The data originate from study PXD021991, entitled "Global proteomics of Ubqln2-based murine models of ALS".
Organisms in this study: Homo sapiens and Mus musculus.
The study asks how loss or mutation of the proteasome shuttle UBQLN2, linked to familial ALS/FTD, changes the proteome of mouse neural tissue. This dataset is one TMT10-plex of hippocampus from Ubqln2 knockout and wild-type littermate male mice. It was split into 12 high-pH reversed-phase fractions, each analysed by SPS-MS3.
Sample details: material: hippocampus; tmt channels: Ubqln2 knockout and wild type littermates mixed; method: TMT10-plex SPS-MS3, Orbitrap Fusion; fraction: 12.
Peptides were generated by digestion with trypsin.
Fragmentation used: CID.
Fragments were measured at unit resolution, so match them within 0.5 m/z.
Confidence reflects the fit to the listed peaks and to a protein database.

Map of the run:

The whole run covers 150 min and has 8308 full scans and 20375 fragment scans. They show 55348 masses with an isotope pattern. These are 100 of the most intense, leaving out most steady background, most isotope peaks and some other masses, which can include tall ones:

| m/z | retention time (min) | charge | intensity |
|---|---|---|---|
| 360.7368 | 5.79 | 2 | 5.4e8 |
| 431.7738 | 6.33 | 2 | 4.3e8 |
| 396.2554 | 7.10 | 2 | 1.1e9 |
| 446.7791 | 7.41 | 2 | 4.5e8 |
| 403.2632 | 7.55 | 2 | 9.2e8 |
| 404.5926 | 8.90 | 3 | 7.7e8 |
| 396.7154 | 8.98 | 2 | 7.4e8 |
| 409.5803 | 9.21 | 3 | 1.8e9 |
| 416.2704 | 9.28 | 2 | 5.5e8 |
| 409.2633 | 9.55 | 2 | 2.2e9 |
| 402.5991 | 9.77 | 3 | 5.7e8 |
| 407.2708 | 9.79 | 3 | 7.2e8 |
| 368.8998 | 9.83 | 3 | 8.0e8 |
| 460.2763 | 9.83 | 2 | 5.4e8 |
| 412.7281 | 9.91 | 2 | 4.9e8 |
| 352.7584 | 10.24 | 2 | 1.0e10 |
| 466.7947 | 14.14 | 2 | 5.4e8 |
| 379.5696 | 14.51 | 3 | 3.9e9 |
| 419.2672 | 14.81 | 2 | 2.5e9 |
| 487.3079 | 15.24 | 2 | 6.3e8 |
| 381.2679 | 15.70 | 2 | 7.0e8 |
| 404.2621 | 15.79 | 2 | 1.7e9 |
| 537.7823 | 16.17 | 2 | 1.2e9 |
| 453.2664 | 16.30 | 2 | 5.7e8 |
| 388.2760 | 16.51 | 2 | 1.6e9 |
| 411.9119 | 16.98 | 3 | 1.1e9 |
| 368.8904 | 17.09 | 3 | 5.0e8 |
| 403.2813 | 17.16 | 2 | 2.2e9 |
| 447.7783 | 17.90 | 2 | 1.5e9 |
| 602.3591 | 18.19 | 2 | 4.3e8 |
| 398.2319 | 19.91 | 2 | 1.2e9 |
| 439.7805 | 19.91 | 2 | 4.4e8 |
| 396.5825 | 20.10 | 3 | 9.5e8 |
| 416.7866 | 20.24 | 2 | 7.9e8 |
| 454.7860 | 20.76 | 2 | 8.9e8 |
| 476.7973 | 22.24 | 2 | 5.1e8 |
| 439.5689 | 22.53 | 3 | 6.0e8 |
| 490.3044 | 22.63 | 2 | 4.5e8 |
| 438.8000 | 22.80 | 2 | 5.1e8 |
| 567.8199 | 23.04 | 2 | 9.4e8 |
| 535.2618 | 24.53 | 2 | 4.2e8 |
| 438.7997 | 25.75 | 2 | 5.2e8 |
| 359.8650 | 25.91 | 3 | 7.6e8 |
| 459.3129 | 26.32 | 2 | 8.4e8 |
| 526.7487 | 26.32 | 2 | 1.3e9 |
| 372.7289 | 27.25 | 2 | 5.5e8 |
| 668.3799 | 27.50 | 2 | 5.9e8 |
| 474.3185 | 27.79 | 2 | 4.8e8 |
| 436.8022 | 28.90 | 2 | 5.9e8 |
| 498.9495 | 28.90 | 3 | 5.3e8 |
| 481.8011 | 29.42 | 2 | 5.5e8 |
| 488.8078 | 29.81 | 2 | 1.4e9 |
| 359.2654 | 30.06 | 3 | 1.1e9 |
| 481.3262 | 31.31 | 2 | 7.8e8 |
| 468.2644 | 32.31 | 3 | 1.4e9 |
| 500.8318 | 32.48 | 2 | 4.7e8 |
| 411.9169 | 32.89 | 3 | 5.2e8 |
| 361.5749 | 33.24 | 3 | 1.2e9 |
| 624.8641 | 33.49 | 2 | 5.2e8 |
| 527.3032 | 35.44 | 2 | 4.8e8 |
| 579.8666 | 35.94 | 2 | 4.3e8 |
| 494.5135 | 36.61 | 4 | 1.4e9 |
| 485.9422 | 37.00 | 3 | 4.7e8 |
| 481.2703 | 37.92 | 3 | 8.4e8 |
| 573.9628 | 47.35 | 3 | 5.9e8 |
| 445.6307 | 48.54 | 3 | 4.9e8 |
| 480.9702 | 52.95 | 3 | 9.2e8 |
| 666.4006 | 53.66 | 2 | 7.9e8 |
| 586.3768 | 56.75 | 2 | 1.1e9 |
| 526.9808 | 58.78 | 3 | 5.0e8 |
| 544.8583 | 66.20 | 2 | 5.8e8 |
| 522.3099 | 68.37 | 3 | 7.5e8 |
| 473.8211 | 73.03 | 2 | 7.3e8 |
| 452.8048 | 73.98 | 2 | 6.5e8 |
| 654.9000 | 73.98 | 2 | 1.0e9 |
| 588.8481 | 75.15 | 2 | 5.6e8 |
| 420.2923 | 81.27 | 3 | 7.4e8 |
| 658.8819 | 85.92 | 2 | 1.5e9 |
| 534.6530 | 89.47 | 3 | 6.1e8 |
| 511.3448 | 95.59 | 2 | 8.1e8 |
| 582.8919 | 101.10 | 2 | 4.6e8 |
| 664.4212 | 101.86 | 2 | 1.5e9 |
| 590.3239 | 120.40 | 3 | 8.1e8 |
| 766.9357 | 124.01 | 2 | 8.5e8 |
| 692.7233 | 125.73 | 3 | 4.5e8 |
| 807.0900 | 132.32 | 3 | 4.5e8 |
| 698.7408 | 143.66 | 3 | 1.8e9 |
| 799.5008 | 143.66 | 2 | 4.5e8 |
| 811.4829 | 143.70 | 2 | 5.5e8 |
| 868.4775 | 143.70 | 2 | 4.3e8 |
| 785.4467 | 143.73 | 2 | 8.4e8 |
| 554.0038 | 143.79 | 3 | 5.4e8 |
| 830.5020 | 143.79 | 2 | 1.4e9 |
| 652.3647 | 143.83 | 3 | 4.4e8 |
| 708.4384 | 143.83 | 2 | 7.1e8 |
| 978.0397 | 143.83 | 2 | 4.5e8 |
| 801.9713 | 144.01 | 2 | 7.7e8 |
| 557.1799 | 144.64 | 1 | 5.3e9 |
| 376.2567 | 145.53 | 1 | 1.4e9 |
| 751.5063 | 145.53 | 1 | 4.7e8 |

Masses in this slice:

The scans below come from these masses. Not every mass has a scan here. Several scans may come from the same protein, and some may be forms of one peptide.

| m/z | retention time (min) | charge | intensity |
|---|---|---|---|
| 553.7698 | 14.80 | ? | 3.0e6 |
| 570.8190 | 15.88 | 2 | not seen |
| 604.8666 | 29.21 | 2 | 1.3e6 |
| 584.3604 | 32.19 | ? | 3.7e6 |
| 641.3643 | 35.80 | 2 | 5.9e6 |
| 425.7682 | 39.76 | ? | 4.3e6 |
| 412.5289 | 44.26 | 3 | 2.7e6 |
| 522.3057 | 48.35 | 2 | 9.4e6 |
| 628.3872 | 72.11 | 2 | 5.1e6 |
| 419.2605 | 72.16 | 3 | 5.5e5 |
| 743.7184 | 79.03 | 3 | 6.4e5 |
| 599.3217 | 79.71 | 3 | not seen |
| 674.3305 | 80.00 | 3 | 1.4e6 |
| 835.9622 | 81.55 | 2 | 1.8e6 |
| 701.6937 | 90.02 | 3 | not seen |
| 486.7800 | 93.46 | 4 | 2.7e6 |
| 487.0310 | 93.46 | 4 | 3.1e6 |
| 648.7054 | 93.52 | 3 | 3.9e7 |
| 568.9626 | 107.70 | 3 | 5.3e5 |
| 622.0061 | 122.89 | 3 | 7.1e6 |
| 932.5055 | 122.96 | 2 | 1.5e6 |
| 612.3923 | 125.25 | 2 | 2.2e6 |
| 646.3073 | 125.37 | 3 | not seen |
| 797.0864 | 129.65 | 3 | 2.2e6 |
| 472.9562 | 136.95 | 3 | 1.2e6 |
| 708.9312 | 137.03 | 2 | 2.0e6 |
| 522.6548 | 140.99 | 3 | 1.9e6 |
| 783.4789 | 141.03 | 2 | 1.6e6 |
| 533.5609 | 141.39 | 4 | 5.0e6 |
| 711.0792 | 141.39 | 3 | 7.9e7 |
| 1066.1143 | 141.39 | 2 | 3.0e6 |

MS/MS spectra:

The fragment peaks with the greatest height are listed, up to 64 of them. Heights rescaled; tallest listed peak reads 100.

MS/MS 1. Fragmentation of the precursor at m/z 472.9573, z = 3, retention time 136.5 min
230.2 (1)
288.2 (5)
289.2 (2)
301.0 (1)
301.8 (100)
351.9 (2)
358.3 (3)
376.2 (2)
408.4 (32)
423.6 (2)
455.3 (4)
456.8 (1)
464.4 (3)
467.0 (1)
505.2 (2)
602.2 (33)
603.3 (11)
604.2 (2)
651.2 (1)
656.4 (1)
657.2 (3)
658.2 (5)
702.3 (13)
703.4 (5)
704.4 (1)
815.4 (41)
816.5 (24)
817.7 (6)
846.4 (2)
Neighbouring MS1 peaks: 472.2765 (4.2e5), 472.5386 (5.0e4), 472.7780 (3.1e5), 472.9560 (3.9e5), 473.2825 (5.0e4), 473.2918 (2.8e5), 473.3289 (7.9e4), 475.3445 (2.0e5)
Match: [+229.1629]-ARSGLTPEK[+229.1629] 0.95
Source protein: Uncharacterized protein (Gm9970, Q8C5Y9)
What each peak is:
376.2,y1
408.4,b6 2+ or y5 2+
505.2,y2
602.2,y3
603.3,y3 isotope
815.4,b6

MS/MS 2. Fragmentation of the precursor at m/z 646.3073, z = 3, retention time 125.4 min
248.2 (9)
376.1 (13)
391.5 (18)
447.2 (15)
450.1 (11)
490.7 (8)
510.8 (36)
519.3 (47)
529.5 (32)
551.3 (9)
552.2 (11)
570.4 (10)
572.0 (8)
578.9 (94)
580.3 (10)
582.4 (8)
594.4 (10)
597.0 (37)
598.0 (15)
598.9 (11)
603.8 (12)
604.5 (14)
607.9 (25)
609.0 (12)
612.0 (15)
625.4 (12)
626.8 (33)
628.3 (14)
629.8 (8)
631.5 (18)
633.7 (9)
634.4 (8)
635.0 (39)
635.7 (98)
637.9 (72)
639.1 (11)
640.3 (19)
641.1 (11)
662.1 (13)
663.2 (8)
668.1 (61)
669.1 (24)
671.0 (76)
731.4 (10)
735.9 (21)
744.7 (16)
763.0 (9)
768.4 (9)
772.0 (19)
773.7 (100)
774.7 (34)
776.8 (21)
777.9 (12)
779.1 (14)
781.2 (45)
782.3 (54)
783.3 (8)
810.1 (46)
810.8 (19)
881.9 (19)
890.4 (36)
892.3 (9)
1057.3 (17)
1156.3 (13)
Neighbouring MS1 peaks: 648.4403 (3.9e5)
Match: [+229.1629]-WEPDENGVIAFDC[+57.0215]R 0.90
Source protein: Voltage-dependent calcium channel subunit alpha-2/delta-3 (Cacna2d3, Q9Z1L5)
What each peak is:
450.1,y3
529.5,b7 2+
578.9,b8 2+
597.0,y4
598.0,y4 isotope
635.7,b9 2+
640.3,p-H2O 3+
668.1,y5
669.1,y5 isotope
671.0,b10 2+
744.7,b11 2+
781.2,y6
881.9,b13 2+
1057.3,b7
1156.3,b8

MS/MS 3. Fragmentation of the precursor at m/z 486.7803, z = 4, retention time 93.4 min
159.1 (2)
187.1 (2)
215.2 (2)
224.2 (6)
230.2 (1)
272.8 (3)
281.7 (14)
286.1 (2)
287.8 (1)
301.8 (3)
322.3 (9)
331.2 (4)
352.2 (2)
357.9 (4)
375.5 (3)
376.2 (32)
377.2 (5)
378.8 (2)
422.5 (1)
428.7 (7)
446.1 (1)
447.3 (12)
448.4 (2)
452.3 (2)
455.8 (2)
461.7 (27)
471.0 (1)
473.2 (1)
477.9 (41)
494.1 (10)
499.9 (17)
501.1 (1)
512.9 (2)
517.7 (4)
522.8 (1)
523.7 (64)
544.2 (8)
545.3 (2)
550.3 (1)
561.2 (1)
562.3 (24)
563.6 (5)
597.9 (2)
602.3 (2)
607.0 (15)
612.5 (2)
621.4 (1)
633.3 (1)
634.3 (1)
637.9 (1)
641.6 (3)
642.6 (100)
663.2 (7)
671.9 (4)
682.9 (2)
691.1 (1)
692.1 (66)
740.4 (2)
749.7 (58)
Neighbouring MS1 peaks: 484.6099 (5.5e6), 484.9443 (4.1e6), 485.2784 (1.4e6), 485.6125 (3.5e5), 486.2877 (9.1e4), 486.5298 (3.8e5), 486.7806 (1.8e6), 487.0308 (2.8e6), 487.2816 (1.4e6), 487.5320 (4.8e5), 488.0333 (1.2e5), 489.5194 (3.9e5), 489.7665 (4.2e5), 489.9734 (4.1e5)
Match: [+229.1629]-QMLTASHTLAVDAK[+229.1629] 0.99
Source protein: Protein-tyrosine kinase 2-beta (Ptk2b, Q9QVP9)
What each peak is:
224.2,y2 2+
281.7,y3 2+
331.2,y4 2+
376.2,y1
377.2,y1 isotope
447.3,y2
448.4,y2 isotope
499.9,b7 2+
544.2,y3-H2O
545.3,y3-H2O isotope
562.3,y3
607.0,b9 2+
642.6,b10 2+
671.9,y11 2+
692.1,b11 2+
749.7,b12 2+

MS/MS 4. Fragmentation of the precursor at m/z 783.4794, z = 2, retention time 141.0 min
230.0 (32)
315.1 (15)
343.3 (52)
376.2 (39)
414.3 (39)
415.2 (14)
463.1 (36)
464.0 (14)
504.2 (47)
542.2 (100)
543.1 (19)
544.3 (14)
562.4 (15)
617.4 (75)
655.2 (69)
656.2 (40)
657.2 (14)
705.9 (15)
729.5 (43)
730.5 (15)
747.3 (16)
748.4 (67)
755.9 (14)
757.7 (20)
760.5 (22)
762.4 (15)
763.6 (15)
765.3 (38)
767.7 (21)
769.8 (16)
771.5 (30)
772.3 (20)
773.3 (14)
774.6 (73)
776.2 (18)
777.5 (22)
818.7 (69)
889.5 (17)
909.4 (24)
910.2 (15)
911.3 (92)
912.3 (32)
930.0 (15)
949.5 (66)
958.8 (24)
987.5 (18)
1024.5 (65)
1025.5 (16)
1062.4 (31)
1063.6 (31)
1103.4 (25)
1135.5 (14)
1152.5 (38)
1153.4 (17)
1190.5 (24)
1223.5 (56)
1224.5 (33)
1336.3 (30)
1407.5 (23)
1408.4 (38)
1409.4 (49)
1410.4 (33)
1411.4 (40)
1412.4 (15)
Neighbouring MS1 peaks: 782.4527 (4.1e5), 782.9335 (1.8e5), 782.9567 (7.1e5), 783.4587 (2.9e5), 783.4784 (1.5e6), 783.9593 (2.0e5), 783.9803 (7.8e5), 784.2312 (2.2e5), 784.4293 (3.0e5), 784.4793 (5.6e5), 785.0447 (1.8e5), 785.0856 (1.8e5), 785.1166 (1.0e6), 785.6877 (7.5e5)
Match: [+229.1629]-IAQLYMIQK[+229.1629] 0.99
Source protein: Membrane-associated phosphatidylinositol transfer protein 2 (Pitpnm2, Q6ZPQ6)
What each peak is:
315.1,a1
343.3,b1
376.2,y1
414.3,b2
415.2,b2 isotope
504.2,y2
542.2,b3
543.1,b3 isotope
617.4,y3
655.2,b4
748.4,y4
774.6,p-H2O 2+
911.3,y5
912.3,y5 isotope
949.5,b6
1024.5,y6
1025.5,y6 isotope
1062.4,b7
1135.5,y7-NH3
1152.5,y7
1153.4,y7 isotope
1190.5,b8
1223.5,y8
1224.5,y8 isotope

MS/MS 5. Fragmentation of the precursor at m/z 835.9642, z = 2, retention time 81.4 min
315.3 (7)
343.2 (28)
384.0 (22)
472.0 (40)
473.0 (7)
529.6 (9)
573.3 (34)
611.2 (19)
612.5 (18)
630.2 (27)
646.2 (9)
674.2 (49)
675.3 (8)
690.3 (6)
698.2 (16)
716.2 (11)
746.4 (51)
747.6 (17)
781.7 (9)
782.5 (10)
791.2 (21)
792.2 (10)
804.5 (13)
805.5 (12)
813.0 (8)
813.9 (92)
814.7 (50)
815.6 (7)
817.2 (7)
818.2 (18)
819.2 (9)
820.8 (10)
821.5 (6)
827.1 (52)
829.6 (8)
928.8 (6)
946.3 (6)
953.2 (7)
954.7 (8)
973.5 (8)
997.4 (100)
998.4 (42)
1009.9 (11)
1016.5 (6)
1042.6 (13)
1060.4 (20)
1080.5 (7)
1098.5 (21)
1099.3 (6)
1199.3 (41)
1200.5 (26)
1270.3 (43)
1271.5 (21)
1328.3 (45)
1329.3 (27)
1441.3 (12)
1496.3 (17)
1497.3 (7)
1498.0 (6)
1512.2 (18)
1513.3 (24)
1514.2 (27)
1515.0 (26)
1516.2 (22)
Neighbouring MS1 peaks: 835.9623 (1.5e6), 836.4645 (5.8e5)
Match: [+229.1629]-LETTPTTSPLPER 0.99
Source protein: Leucine-rich repeat-containing protein 7 (Lrrc7, Q80TE7)
What each peak is:
315.3,a1
343.2,b1
384.0,y3-NH3
472.0,b2
473.0,b2 isotope
573.3,b3
611.2,y5
646.2,a4
674.2,b4
675.3,b4 isotope
698.2,y6
827.1,p-H2O 2+
973.5,b7
997.4,y9
998.4,y9 isotope
1060.4,b8
1080.5,y10-H2O
1098.5,y10
1199.3,y11
1200.5,y11 isotope
1270.3,b10
1328.3,y12
1329.3,y12 isotope

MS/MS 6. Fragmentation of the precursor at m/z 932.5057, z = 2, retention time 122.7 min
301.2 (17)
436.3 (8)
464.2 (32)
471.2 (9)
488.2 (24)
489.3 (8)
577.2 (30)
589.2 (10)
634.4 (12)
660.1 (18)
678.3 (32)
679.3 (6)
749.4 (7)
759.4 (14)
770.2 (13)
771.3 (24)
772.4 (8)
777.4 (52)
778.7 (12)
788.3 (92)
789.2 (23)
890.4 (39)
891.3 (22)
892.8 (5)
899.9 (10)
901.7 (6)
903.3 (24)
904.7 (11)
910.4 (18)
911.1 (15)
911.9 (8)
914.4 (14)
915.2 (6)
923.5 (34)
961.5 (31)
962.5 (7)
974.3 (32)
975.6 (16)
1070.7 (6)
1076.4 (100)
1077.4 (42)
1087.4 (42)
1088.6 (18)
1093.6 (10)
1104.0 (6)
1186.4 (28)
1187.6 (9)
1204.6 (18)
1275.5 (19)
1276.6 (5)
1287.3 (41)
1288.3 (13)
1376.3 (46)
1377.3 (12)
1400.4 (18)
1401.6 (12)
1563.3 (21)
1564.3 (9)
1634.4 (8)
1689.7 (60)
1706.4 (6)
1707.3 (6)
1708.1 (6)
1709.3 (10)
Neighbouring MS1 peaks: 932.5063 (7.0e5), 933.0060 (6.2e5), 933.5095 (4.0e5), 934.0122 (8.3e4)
Match: [+229.1629]-AYLTVLADQATPTN[+0.9840]R 0.98
Source protein: Neurofascin (Nfasc, Q810U3)
What each peak is:
301.2,b1
464.2,b2
488.2,y4
489.3,y4 isotope
577.2,b3
589.2,y5
660.1,y6
678.3,b4
679.3,b4 isotope
749.4,a5
759.4,b5-H2O
770.2,y7-H2O
771.3,y7-NH3
772.4,y7-NH3 isotope
777.4,b5
788.3,y7
789.2,y7 isotope
890.4,b6
891.3,b6 isotope
903.3,y8
923.5,p-H2O 2+
961.5,b7
962.5,b7 isotope
974.3,y9
1076.4,b8
1077.4,b8 isotope
1087.4,y10
1088.6,y10 isotope
1186.4,y11
1187.6,y11 isotope
1204.6,b9
1275.5,b10
1276.6,b10 isotope
1287.3,y12
1288.3,y12 isotope
1689.7,b14

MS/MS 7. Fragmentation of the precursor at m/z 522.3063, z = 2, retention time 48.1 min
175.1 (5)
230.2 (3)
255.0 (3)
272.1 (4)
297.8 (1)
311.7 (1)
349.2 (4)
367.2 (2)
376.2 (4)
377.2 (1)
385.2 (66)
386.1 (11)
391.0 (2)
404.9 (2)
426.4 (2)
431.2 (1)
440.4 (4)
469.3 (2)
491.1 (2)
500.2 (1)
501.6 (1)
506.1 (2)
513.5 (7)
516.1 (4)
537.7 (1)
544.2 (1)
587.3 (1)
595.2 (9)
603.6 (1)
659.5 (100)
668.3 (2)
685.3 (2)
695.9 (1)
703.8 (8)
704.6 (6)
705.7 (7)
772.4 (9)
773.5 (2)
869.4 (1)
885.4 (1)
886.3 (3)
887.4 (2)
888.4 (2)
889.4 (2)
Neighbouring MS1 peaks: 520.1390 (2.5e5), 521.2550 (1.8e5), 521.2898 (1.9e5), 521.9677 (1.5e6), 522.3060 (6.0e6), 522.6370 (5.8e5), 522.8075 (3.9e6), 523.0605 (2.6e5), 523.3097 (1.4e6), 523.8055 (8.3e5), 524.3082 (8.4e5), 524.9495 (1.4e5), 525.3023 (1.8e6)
Match: [+229.1629]-SNIDIPR 0.95
Source protein: Membrane-associated phosphatidylinositol transfer protein 2 (Pitpnm2, Q6ZPQ6)
What each peak is:
175.1,y1
255.0,y2-NH3
272.1,y2
385.2,y3
386.1,y3 isotope
513.5,p-H2O 2+
595.2,y5-H2O
659.5,b4
772.4,b5
773.5,b5 isotope

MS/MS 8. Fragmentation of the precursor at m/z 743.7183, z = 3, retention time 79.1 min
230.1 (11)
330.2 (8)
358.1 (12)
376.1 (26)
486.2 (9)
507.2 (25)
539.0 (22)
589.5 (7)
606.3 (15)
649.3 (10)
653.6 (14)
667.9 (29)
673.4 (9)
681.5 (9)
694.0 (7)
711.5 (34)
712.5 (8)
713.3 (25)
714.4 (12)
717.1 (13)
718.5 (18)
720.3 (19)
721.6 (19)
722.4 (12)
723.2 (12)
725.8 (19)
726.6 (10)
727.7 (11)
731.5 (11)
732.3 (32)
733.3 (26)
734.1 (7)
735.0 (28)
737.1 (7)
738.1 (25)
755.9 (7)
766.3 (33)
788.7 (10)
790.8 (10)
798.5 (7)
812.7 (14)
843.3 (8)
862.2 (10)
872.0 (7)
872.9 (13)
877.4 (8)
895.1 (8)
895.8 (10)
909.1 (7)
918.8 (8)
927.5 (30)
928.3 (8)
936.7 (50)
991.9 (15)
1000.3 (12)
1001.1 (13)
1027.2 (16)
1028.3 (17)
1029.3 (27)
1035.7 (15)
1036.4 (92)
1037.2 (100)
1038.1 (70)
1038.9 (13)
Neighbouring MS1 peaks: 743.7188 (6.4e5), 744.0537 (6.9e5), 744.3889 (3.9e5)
Match: [+229.1629]-QQYASLREEEC[+57.0215]VMK[+229.1629] 0.99
Source protein: Protein-tyrosine kinase 2-beta (Ptk2b, Q9QVP9)
What each peak is:
330.2,a1
358.1,b1
376.1,y1
486.2,b2
507.2,y2
539.0,b7 2+
606.3,y3
649.3,b3
667.9,b9 2+
711.5,y9 2+
720.3,b4
732.3,b10 2+
755.9,y10 2+
766.3,y4
790.8,y11 2+
872.9,y12 2+
877.4,y5-H2O
927.5,b13 2+ or y13-H2O 2+
936.7,y13 2+

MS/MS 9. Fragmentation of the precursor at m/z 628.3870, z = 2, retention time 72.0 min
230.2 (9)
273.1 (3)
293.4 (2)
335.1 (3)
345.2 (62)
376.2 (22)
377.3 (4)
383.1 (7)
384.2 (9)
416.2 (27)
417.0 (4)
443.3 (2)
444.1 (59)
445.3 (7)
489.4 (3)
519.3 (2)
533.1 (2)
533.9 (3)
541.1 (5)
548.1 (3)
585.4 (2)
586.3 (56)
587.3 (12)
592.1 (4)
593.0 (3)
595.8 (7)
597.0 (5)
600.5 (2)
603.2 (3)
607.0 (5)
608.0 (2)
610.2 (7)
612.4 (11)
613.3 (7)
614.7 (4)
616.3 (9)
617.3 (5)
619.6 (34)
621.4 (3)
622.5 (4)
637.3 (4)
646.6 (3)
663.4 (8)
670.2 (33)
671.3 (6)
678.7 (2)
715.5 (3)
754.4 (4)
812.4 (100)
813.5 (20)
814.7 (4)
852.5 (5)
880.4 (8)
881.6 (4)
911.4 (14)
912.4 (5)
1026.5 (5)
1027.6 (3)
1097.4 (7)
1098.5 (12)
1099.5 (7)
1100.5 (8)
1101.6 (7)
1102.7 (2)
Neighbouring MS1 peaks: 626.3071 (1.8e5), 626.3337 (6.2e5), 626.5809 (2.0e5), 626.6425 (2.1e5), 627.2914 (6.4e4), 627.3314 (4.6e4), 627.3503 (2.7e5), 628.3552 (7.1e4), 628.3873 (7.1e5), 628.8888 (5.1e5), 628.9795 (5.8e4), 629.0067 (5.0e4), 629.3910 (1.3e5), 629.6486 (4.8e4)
Match: [+229.1629]-DVPEPIK[+229.1629] 0.99
Source protein: YLP motif-containing protein 1 (Ylpm1, Q9R0I7)
What each peak is:
345.2,b1
376.2,y1
377.3,y1 isotope
416.2,a2
444.1,b2
445.3,b2 isotope
541.1,b3
586.3,y3
587.3,y3 isotope
619.6,p-H2O 2+
670.2,b4
671.3,b4 isotope
812.4,y5
813.5,y5 isotope
880.4,b6
911.4,y6
912.4,y6 isotope

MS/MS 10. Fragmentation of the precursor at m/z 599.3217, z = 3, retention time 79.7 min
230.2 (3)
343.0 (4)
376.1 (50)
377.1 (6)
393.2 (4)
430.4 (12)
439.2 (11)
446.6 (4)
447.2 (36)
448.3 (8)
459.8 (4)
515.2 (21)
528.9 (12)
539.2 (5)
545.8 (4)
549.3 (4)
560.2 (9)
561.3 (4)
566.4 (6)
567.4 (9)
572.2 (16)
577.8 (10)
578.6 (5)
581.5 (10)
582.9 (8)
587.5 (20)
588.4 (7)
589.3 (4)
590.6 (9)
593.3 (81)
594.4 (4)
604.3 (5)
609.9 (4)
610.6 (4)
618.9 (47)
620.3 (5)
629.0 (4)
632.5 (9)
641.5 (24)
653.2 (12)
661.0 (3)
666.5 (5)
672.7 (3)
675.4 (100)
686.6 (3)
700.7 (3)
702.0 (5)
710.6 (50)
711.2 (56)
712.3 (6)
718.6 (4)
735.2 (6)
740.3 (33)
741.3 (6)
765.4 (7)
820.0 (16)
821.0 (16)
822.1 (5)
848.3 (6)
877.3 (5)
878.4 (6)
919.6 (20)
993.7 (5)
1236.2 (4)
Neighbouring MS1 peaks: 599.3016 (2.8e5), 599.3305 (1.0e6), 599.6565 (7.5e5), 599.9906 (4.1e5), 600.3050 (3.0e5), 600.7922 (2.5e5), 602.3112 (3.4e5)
Match: [+229.1629]-M[+15.9949]ASTELDQDLAK[+229.1629] 0.99
Source protein: Neurofascin (Nfasc, Q810U3)
What each peak is:
376.1,y1
447.2,y2
459.8,y6 2+
560.2,y3
572.2,y8-NH3 2+ or y8-H2O 2+
593.3,p-H2O 3+
618.9,b9 2+
675.4,y4 or b10 2+
710.6,y11 2+
711.2,b11 2+
765.4,b5
878.4,b6

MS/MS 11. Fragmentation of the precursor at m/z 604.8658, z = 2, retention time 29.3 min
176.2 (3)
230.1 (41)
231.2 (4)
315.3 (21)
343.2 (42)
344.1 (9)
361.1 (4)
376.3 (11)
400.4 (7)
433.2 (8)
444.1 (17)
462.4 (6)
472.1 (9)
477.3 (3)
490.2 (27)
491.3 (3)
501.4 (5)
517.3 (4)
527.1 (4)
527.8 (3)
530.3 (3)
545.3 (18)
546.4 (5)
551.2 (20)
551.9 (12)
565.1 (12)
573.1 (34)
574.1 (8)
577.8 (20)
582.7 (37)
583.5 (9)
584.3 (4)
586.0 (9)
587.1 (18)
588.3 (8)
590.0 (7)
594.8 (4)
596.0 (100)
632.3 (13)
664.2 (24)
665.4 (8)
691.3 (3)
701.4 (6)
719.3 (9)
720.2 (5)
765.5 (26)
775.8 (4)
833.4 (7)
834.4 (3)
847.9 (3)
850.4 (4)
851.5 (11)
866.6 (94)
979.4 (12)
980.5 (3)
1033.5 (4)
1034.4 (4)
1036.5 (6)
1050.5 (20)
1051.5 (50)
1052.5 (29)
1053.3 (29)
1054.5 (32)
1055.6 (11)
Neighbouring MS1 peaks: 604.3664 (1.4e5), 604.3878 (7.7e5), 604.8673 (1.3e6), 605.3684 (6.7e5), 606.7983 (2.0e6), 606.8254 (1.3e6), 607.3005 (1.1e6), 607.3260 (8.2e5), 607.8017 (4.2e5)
Match: [+229.1629]-LTTSSGGK[+229.1629] 0.99
Source protein: CAP-Gly domain-containing linker protein 4 (Clip4, Q8CI96)
What each peak is:
315.3,a1
343.2,b1
376.3,y1
433.2,y2
444.1,b2
472.1,y3-H2O
490.2,y3
491.3,y3 isotope
517.3,a3
545.3,b3
546.4,b3 isotope
596.0,p-H2O 2+
632.3,b4
664.2,y5
665.4,y5 isotope
691.3,a5
701.4,b5-H2O
719.3,b5
720.2,b5 isotope
765.5,y6
833.4,b7
834.4,b7 isotope
866.6,y7

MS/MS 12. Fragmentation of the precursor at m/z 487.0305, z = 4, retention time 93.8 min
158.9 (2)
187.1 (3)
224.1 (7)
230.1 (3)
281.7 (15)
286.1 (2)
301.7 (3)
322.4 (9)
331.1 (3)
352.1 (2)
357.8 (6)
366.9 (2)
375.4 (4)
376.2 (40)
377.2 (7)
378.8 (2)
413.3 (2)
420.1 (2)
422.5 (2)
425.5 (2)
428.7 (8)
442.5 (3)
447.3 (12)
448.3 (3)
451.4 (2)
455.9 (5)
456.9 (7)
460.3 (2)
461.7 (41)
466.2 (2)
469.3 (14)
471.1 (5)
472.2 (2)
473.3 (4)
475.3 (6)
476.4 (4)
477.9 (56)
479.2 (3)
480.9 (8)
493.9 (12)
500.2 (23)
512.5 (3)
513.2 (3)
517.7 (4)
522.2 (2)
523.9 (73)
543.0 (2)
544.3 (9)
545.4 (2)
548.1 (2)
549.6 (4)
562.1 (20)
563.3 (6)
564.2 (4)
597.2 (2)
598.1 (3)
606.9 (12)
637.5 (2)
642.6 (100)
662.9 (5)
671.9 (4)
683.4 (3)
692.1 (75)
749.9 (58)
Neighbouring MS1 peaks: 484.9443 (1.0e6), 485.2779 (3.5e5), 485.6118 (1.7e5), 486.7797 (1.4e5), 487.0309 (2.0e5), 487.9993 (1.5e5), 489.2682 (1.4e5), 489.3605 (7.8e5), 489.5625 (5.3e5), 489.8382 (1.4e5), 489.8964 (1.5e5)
Match: [+229.1629]-QMLTASHTLAVDAK[+229.1629] as its M+1 isotope 0.99
Source protein: Protein-tyrosine kinase 2-beta (Ptk2b, Q9QVP9)
What each peak is:
281.7,y3 2+
376.2,y1
377.2,y1 isotope
447.3,y2
448.3,y2 isotope
471.1,b2-H2O
500.2,b7 2+
544.3,y3-H2O
545.4,y3-H2O isotope
562.1,y3
563.3,y3 isotope
606.9,b9 2+
642.6,b10 2+
671.9,y11 2+
692.1,b11 2+
749.9,b12 2+

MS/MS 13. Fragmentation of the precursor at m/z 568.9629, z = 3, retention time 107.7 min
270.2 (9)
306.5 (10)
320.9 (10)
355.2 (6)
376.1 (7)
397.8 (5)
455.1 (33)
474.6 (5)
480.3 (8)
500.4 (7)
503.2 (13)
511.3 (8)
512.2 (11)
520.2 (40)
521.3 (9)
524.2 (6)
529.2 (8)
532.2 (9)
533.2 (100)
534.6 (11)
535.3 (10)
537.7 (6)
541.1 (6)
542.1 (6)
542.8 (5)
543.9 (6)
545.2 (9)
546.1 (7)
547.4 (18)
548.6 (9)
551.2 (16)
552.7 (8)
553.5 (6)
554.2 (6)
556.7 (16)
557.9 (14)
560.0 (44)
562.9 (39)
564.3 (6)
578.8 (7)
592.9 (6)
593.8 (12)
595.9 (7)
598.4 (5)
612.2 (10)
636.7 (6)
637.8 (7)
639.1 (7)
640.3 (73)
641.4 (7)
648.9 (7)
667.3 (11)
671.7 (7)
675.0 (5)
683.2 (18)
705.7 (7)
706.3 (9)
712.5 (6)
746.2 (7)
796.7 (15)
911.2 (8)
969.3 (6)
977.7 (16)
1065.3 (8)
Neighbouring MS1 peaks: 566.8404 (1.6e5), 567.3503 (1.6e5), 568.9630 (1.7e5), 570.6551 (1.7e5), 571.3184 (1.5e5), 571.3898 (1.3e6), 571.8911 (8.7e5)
Match: [+229.1629]-C[+57.0215]LHPGDLYPFTR 0.99
Source protein: Protein SCAI (Scai, Q8C8N2)
What each peak is:
320.9,b3 2+
397.8,b5 2+
455.1,b6 2+
503.2,b2 or y4-NH3
512.2,b7 2+
520.2,y4
521.3,y4 isotope
533.2,y9 2+
562.9,p-H2O 3+
593.8,b8 2+
612.2,a3
640.3,b3
641.4,b3 isotope
683.2,y5
706.3,b10-H2O 2+

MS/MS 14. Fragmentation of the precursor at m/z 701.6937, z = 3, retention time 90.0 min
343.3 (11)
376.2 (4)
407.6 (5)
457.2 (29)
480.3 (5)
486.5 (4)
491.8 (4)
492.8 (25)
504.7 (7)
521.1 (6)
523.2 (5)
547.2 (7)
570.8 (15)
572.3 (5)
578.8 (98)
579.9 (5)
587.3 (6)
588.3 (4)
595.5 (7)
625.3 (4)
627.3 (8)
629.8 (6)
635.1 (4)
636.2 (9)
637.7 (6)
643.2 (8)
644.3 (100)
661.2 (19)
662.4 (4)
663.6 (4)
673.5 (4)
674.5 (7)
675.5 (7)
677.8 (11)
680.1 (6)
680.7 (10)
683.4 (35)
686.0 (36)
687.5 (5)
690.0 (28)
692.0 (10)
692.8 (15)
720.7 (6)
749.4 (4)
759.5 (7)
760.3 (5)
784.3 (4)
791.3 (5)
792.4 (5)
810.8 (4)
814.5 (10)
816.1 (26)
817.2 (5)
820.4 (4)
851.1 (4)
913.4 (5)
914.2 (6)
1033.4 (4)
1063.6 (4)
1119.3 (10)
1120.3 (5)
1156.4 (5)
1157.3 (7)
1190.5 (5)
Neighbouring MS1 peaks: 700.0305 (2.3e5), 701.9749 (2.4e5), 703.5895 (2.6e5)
Match: [+229.1629]-TGAQVQVAGDMLPNSTER 0.85 / other 0.15
Source protein: Poly(rC)-binding protein 1 (Pcbp1, P60335) (or a close relative)
What each peak is:
457.2,b7 2+
492.8,b8 2+
578.8,b10 2+
595.5,y11 2+
636.2,y12-H2O 2+
644.3,b11 2+
686.0,b5
814.5,y15-NH3 2+ or b6
816.1,y7
817.2,y7 isotope
913.4,b7
1119.3,y10
1120.3,y10 isotope
1156.4,b10
1190.5,y11

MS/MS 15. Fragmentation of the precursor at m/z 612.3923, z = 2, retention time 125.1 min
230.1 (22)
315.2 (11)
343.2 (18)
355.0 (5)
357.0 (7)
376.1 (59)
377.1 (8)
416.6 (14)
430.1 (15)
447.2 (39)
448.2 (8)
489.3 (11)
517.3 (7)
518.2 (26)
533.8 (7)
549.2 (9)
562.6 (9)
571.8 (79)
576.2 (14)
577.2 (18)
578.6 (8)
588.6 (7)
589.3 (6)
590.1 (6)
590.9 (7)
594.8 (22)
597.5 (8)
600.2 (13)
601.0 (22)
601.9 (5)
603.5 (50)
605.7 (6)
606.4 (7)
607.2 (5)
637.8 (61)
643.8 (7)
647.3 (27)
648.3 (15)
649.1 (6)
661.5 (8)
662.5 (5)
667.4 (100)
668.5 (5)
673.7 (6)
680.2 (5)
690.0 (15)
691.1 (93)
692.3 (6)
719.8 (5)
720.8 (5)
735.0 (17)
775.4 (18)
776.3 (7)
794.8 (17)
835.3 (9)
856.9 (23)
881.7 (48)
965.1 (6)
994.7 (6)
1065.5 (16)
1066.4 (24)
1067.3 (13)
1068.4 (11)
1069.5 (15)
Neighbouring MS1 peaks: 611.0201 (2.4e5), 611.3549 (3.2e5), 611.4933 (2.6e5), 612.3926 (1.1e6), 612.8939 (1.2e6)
Match: [+229.1629]-LSFASLK[+229.1629] 0.98
Source protein: Complement decay-accelerating factor, GPI-anchored (Cd55, Q61475) (or a close relative)
What each peak is:
315.2,a1
343.2,b1
376.1,y1
377.1,y1 isotope
430.1,b2
489.3,y2
549.2,a3
576.2,y3
577.2,b3
603.5,p-H2O 2+
647.3,y4
881.7,y6

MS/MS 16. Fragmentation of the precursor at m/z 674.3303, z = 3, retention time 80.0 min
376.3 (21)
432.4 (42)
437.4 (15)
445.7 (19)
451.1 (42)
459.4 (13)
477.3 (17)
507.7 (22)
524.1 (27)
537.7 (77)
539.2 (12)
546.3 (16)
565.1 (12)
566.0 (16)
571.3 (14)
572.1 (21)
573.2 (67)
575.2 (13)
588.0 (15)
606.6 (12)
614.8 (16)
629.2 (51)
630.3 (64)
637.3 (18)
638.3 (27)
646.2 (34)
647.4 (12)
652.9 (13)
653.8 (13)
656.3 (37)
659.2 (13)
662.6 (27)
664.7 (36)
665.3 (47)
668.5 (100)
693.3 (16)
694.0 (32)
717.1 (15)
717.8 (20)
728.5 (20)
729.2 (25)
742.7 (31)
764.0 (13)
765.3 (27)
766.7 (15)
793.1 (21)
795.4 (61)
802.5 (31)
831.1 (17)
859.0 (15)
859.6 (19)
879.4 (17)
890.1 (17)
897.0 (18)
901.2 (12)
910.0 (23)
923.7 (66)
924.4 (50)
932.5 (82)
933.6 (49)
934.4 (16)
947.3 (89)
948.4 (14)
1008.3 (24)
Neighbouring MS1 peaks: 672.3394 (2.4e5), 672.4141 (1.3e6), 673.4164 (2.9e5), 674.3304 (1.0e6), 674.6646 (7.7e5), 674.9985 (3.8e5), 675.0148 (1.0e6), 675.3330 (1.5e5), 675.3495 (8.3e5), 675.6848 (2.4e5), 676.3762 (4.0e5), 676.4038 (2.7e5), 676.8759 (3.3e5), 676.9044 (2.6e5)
Match: [+229.1629]-SDRPPYEGPPMFGGER 0.99
Source protein: YLP motif-containing protein 1 (Ylpm1, Q9R0I7)
What each peak is:
432.4,b2
445.7,y8 2+
537.7,b7 2+
565.1,y5
571.3,b3-NH3
614.8,b9 2+
668.5,p-H2O 3+
729.2,b11 2+
795.4,y14 2+
802.5,b12 2+
831.1,b13 2+
859.6,b14 2+
923.7,b15 2+
947.3,y9
948.4,y9 isotope

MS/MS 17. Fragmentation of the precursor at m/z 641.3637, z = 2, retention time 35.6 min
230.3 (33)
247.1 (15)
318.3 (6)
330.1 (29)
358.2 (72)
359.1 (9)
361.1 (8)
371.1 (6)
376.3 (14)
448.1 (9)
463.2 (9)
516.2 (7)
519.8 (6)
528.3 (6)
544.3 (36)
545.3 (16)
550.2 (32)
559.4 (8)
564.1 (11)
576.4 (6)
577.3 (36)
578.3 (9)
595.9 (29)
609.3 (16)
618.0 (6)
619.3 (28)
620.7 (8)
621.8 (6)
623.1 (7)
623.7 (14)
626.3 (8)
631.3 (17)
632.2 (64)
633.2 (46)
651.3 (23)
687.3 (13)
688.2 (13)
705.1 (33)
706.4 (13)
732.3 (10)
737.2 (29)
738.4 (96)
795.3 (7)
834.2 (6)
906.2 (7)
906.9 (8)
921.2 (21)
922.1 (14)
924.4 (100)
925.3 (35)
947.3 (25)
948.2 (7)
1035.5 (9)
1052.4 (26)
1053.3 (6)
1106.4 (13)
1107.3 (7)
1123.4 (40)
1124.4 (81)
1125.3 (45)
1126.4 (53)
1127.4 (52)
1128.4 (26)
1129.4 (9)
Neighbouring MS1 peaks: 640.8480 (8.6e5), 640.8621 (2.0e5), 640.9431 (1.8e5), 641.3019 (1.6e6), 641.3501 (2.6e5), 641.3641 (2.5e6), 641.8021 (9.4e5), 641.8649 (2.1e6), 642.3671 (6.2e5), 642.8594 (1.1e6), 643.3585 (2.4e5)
Match: [+229.1629]-QWSTSSK[+229.1629] 0.99
Source protein: Membrane-associated phosphatidylinositol transfer protein 2 (Pitpnm2, Q6ZPQ6)
What each peak is:
330.1,a1
358.2,b1
359.1,b1 isotope
376.3,y1
463.2,y2
516.2,a2
544.3,b2
545.3,b2 isotope
550.2,y3
631.3,b3
632.2,p-H2O 2+
651.3,y4
732.3,b4
738.4,y5
906.2,b6
924.4,y6
925.3,y6 isotope

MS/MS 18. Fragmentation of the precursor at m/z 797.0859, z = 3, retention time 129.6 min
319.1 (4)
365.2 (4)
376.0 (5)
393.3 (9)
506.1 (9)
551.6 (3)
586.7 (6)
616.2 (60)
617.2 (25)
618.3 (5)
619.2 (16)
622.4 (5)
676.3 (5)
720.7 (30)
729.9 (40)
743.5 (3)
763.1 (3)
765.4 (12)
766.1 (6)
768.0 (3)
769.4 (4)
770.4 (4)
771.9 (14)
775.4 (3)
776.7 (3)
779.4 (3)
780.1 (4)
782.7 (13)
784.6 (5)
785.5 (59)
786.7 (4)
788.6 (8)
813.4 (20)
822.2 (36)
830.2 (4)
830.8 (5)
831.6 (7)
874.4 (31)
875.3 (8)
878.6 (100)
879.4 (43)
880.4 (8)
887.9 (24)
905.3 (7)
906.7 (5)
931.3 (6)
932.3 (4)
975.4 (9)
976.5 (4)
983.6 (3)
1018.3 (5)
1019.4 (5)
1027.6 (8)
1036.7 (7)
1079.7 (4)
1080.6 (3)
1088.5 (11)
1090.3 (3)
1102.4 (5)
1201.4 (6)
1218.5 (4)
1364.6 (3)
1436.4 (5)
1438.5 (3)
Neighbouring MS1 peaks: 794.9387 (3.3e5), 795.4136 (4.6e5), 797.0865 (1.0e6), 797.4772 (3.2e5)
Match: [+229.1629]-SM[+15.9949]C[+57.0215]APLPVAAQSTTLPSLSGR 0.90
Source protein: Leucine-rich repeat-containing protein 7 (Lrrc7, Q80TE7)
What each peak is:
319.1,y3
365.2,y7 2+
616.2,y6
617.2,y6 isotope
622.4,b10 2+
729.9,b12 2+
771.9,b13-H2O 2+ or b13-NH3 2+
813.4,y8-NH3
822.2,b14-H2O 2+
878.6,b15-H2O 2+
887.9,b15 2+
905.3,b6
1079.7,b19 2+

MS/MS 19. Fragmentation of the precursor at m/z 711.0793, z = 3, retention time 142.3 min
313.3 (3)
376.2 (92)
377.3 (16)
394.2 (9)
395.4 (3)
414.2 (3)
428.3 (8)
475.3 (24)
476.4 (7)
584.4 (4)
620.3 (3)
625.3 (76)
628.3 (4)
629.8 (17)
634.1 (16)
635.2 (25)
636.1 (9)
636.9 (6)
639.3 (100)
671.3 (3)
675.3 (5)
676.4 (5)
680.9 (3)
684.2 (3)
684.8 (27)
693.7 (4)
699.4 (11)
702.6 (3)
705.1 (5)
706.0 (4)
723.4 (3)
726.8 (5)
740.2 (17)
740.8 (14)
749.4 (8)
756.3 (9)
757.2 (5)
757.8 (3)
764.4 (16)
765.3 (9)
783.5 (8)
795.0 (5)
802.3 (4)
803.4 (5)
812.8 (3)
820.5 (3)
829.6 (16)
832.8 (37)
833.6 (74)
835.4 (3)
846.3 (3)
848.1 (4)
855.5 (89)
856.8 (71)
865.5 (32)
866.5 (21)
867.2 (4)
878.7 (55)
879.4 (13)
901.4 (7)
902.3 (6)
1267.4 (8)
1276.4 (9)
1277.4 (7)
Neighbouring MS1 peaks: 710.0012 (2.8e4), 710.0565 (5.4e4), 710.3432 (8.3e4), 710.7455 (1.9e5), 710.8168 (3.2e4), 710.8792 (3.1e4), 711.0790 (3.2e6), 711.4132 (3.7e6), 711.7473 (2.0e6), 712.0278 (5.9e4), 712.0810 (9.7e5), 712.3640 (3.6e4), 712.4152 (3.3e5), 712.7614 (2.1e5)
Match: [+229.1629]-AITIAGVPQSVTEC[+57.0215]VK[+229.1629] 0.99
Source protein: Poly(rC)-binding protein 1 (Pcbp1, P60335)
What each peak is:
376.2,y1
377.3,y1 isotope
414.2,b2
428.3,b7 2+
475.3,y2
476.4,y2 isotope
584.4,b10 2+
628.3,b4
629.8,y9-H2O 2+
634.1,b11 2+
635.2,y3
636.1,y3 isotope
639.3,y9 2+
684.8,b12 2+
699.4,b5
740.2,b13-H2O 2+
756.3,b6
757.2,b6 isotope
764.4,y4
765.3,y4 isotope
855.5,b7
865.5,y5
866.5,y5 isotope
878.7,b15 2+

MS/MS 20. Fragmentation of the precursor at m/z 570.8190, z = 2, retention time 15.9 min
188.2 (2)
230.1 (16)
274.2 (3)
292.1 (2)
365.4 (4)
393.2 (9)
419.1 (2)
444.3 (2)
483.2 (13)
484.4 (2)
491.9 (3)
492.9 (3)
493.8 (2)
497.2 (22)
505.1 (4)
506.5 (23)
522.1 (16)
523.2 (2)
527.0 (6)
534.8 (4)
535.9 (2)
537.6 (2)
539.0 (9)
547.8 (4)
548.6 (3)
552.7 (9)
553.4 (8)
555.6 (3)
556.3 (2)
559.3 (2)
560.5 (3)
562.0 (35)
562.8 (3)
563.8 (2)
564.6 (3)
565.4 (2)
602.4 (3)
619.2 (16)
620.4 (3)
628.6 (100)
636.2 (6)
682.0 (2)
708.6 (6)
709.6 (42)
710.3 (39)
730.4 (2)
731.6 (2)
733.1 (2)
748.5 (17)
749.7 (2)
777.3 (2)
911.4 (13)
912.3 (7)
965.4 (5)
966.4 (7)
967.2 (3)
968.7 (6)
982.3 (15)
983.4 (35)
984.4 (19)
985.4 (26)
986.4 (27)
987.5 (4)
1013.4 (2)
Match: not identified

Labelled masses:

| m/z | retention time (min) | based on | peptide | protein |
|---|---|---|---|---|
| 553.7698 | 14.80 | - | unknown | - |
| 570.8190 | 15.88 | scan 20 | unknown | - |
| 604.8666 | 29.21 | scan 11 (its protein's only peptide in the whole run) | [+229.1629]-LTTSSGGK[+229.1629] | Clip4 (rests on one peptide) |
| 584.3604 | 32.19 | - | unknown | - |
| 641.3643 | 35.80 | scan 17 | [+229.1629]-QWSTSSK[+229.1629] | Pitpnm2 |
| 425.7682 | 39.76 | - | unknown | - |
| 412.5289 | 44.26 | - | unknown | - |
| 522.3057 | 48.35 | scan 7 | [+229.1629]-SNIDIPR | Pitpnm2 |
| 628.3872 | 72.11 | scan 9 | [+229.1629]-DVPEPIK[+229.1629] | Ylpm1 |
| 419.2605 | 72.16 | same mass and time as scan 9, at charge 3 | [+229.1629]-DVPEPIK[+229.1629] | Ylpm1 |
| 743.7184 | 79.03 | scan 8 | [+229.1629]-QQYASLREEEC[+57.0215]VMK[+229.1629] | Ptk2b |
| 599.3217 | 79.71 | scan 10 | [+229.1629]-M[+15.9949]ASTELDQDLAK[+229.1629] | Nfasc |
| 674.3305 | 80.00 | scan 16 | [+229.1629]-SDRPPYEGPPMFGGER | Ylpm1 |
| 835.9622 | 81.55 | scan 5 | [+229.1629]-LETTPTTSPLPER | Lrrc7 |
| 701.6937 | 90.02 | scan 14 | [+229.1629]-TGAQVQVAGDMLPNSTER | Pcbp1 (or a close relative) |
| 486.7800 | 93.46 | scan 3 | [+229.1629]-QMLTASHTLAVDAK[+229.1629] | Ptk2b |
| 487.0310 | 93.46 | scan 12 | [+229.1629]-QMLTASHTLAVDAK[+229.1629] as its M+1 isotope | Ptk2b |
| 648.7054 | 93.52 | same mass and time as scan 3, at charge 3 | [+229.1629]-QMLTASHTLAVDAK[+229.1629] | Ptk2b |
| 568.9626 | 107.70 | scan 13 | [+229.1629]-C[+57.0215]LHPGDLYPFTR | Scai |
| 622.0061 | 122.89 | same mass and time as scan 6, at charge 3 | [+229.1629]-AYLTVLADQATPTN[+0.9840]R | Nfasc |
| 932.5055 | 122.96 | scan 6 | [+229.1629]-AYLTVLADQATPTN[+0.9840]R | Nfasc |
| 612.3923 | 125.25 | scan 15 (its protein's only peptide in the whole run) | [+229.1629]-LSFASLK[+229.1629] | Cd55 (or a close relative) (rests on one peptide) |
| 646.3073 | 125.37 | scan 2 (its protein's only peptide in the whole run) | [+229.1629]-WEPDENGVIAFDC[+57.0215]R | Cacna2d3 (rests on one peptide) |
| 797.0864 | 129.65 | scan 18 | [+229.1629]-SM[+15.9949]C[+57.0215]APLPVAAQSTTLPSLSGR | Lrrc7 |
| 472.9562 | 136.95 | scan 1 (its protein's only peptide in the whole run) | [+229.1629]-ARSGLTPEK[+229.1629] | Uncharacterized protein (Q8C5Y9) (rests on one peptide) |
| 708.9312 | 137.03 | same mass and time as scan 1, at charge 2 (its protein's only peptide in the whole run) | [+229.1629]-ARSGLTPEK[+229.1629] | Uncharacterized protein (Q8C5Y9) (rests on one peptide) |
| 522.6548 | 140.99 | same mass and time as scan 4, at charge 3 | [+229.1629]-IAQLYMIQK[+229.1629] | Pitpnm2 |
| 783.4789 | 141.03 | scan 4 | [+229.1629]-IAQLYMIQK[+229.1629] | Pitpnm2 |
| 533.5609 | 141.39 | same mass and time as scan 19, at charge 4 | [+229.1629]-AITIAGVPQSVTEC[+57.0215]VK[+229.1629] | Pcbp1 |
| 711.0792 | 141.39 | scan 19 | [+229.1629]-AITIAGVPQSVTEC[+57.0215]VK[+229.1629] | Pcbp1 |
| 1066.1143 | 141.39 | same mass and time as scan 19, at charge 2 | [+229.1629]-AITIAGVPQSVTEC[+57.0215]VK[+229.1629] | Pcbp1 |

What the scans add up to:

- Scans 3, 8 and 12: 2 peptides of Protein-tyrosine kinase 2-beta (Ptk2b, Q9QVP9). These scans cover residues 236-249 and 975-988 of its 1009 residues.
- Scans 4, 7 and 17: 3 peptides of Membrane-associated phosphatidylinositol transfer protein 2 (Pitpnm2, Q6ZPQ6). These scans cover residues 19-27, 300-306 and 630-636 of its 1335 residues.
- Scans 5 and 18: 2 peptides of Leucine-rich repeat-containing protein 7 (Lrrc7, Q80TE7). These scans cover residues 539-559 and 862-874 of its 1490 residues.
- Scans 6 and 10: 2 peptides of Neurofascin (Nfasc, Q810U3). These scans cover residues 593-619 of its 1240 residues.
- Scans 9 and 16: 2 peptides of YLP motif-containing protein 1 (Ylpm1, Q9R0I7). These scans cover residues 276-282 and 1010-1025 of its 1386 residues.
- Scans 14 and 19: 2 peptides of Poly(rC)-binding protein 1 (Pcbp1, P60335). These scans cover residues 127-160 of its 356 residues. 1 of the peptides could also come from a close relative.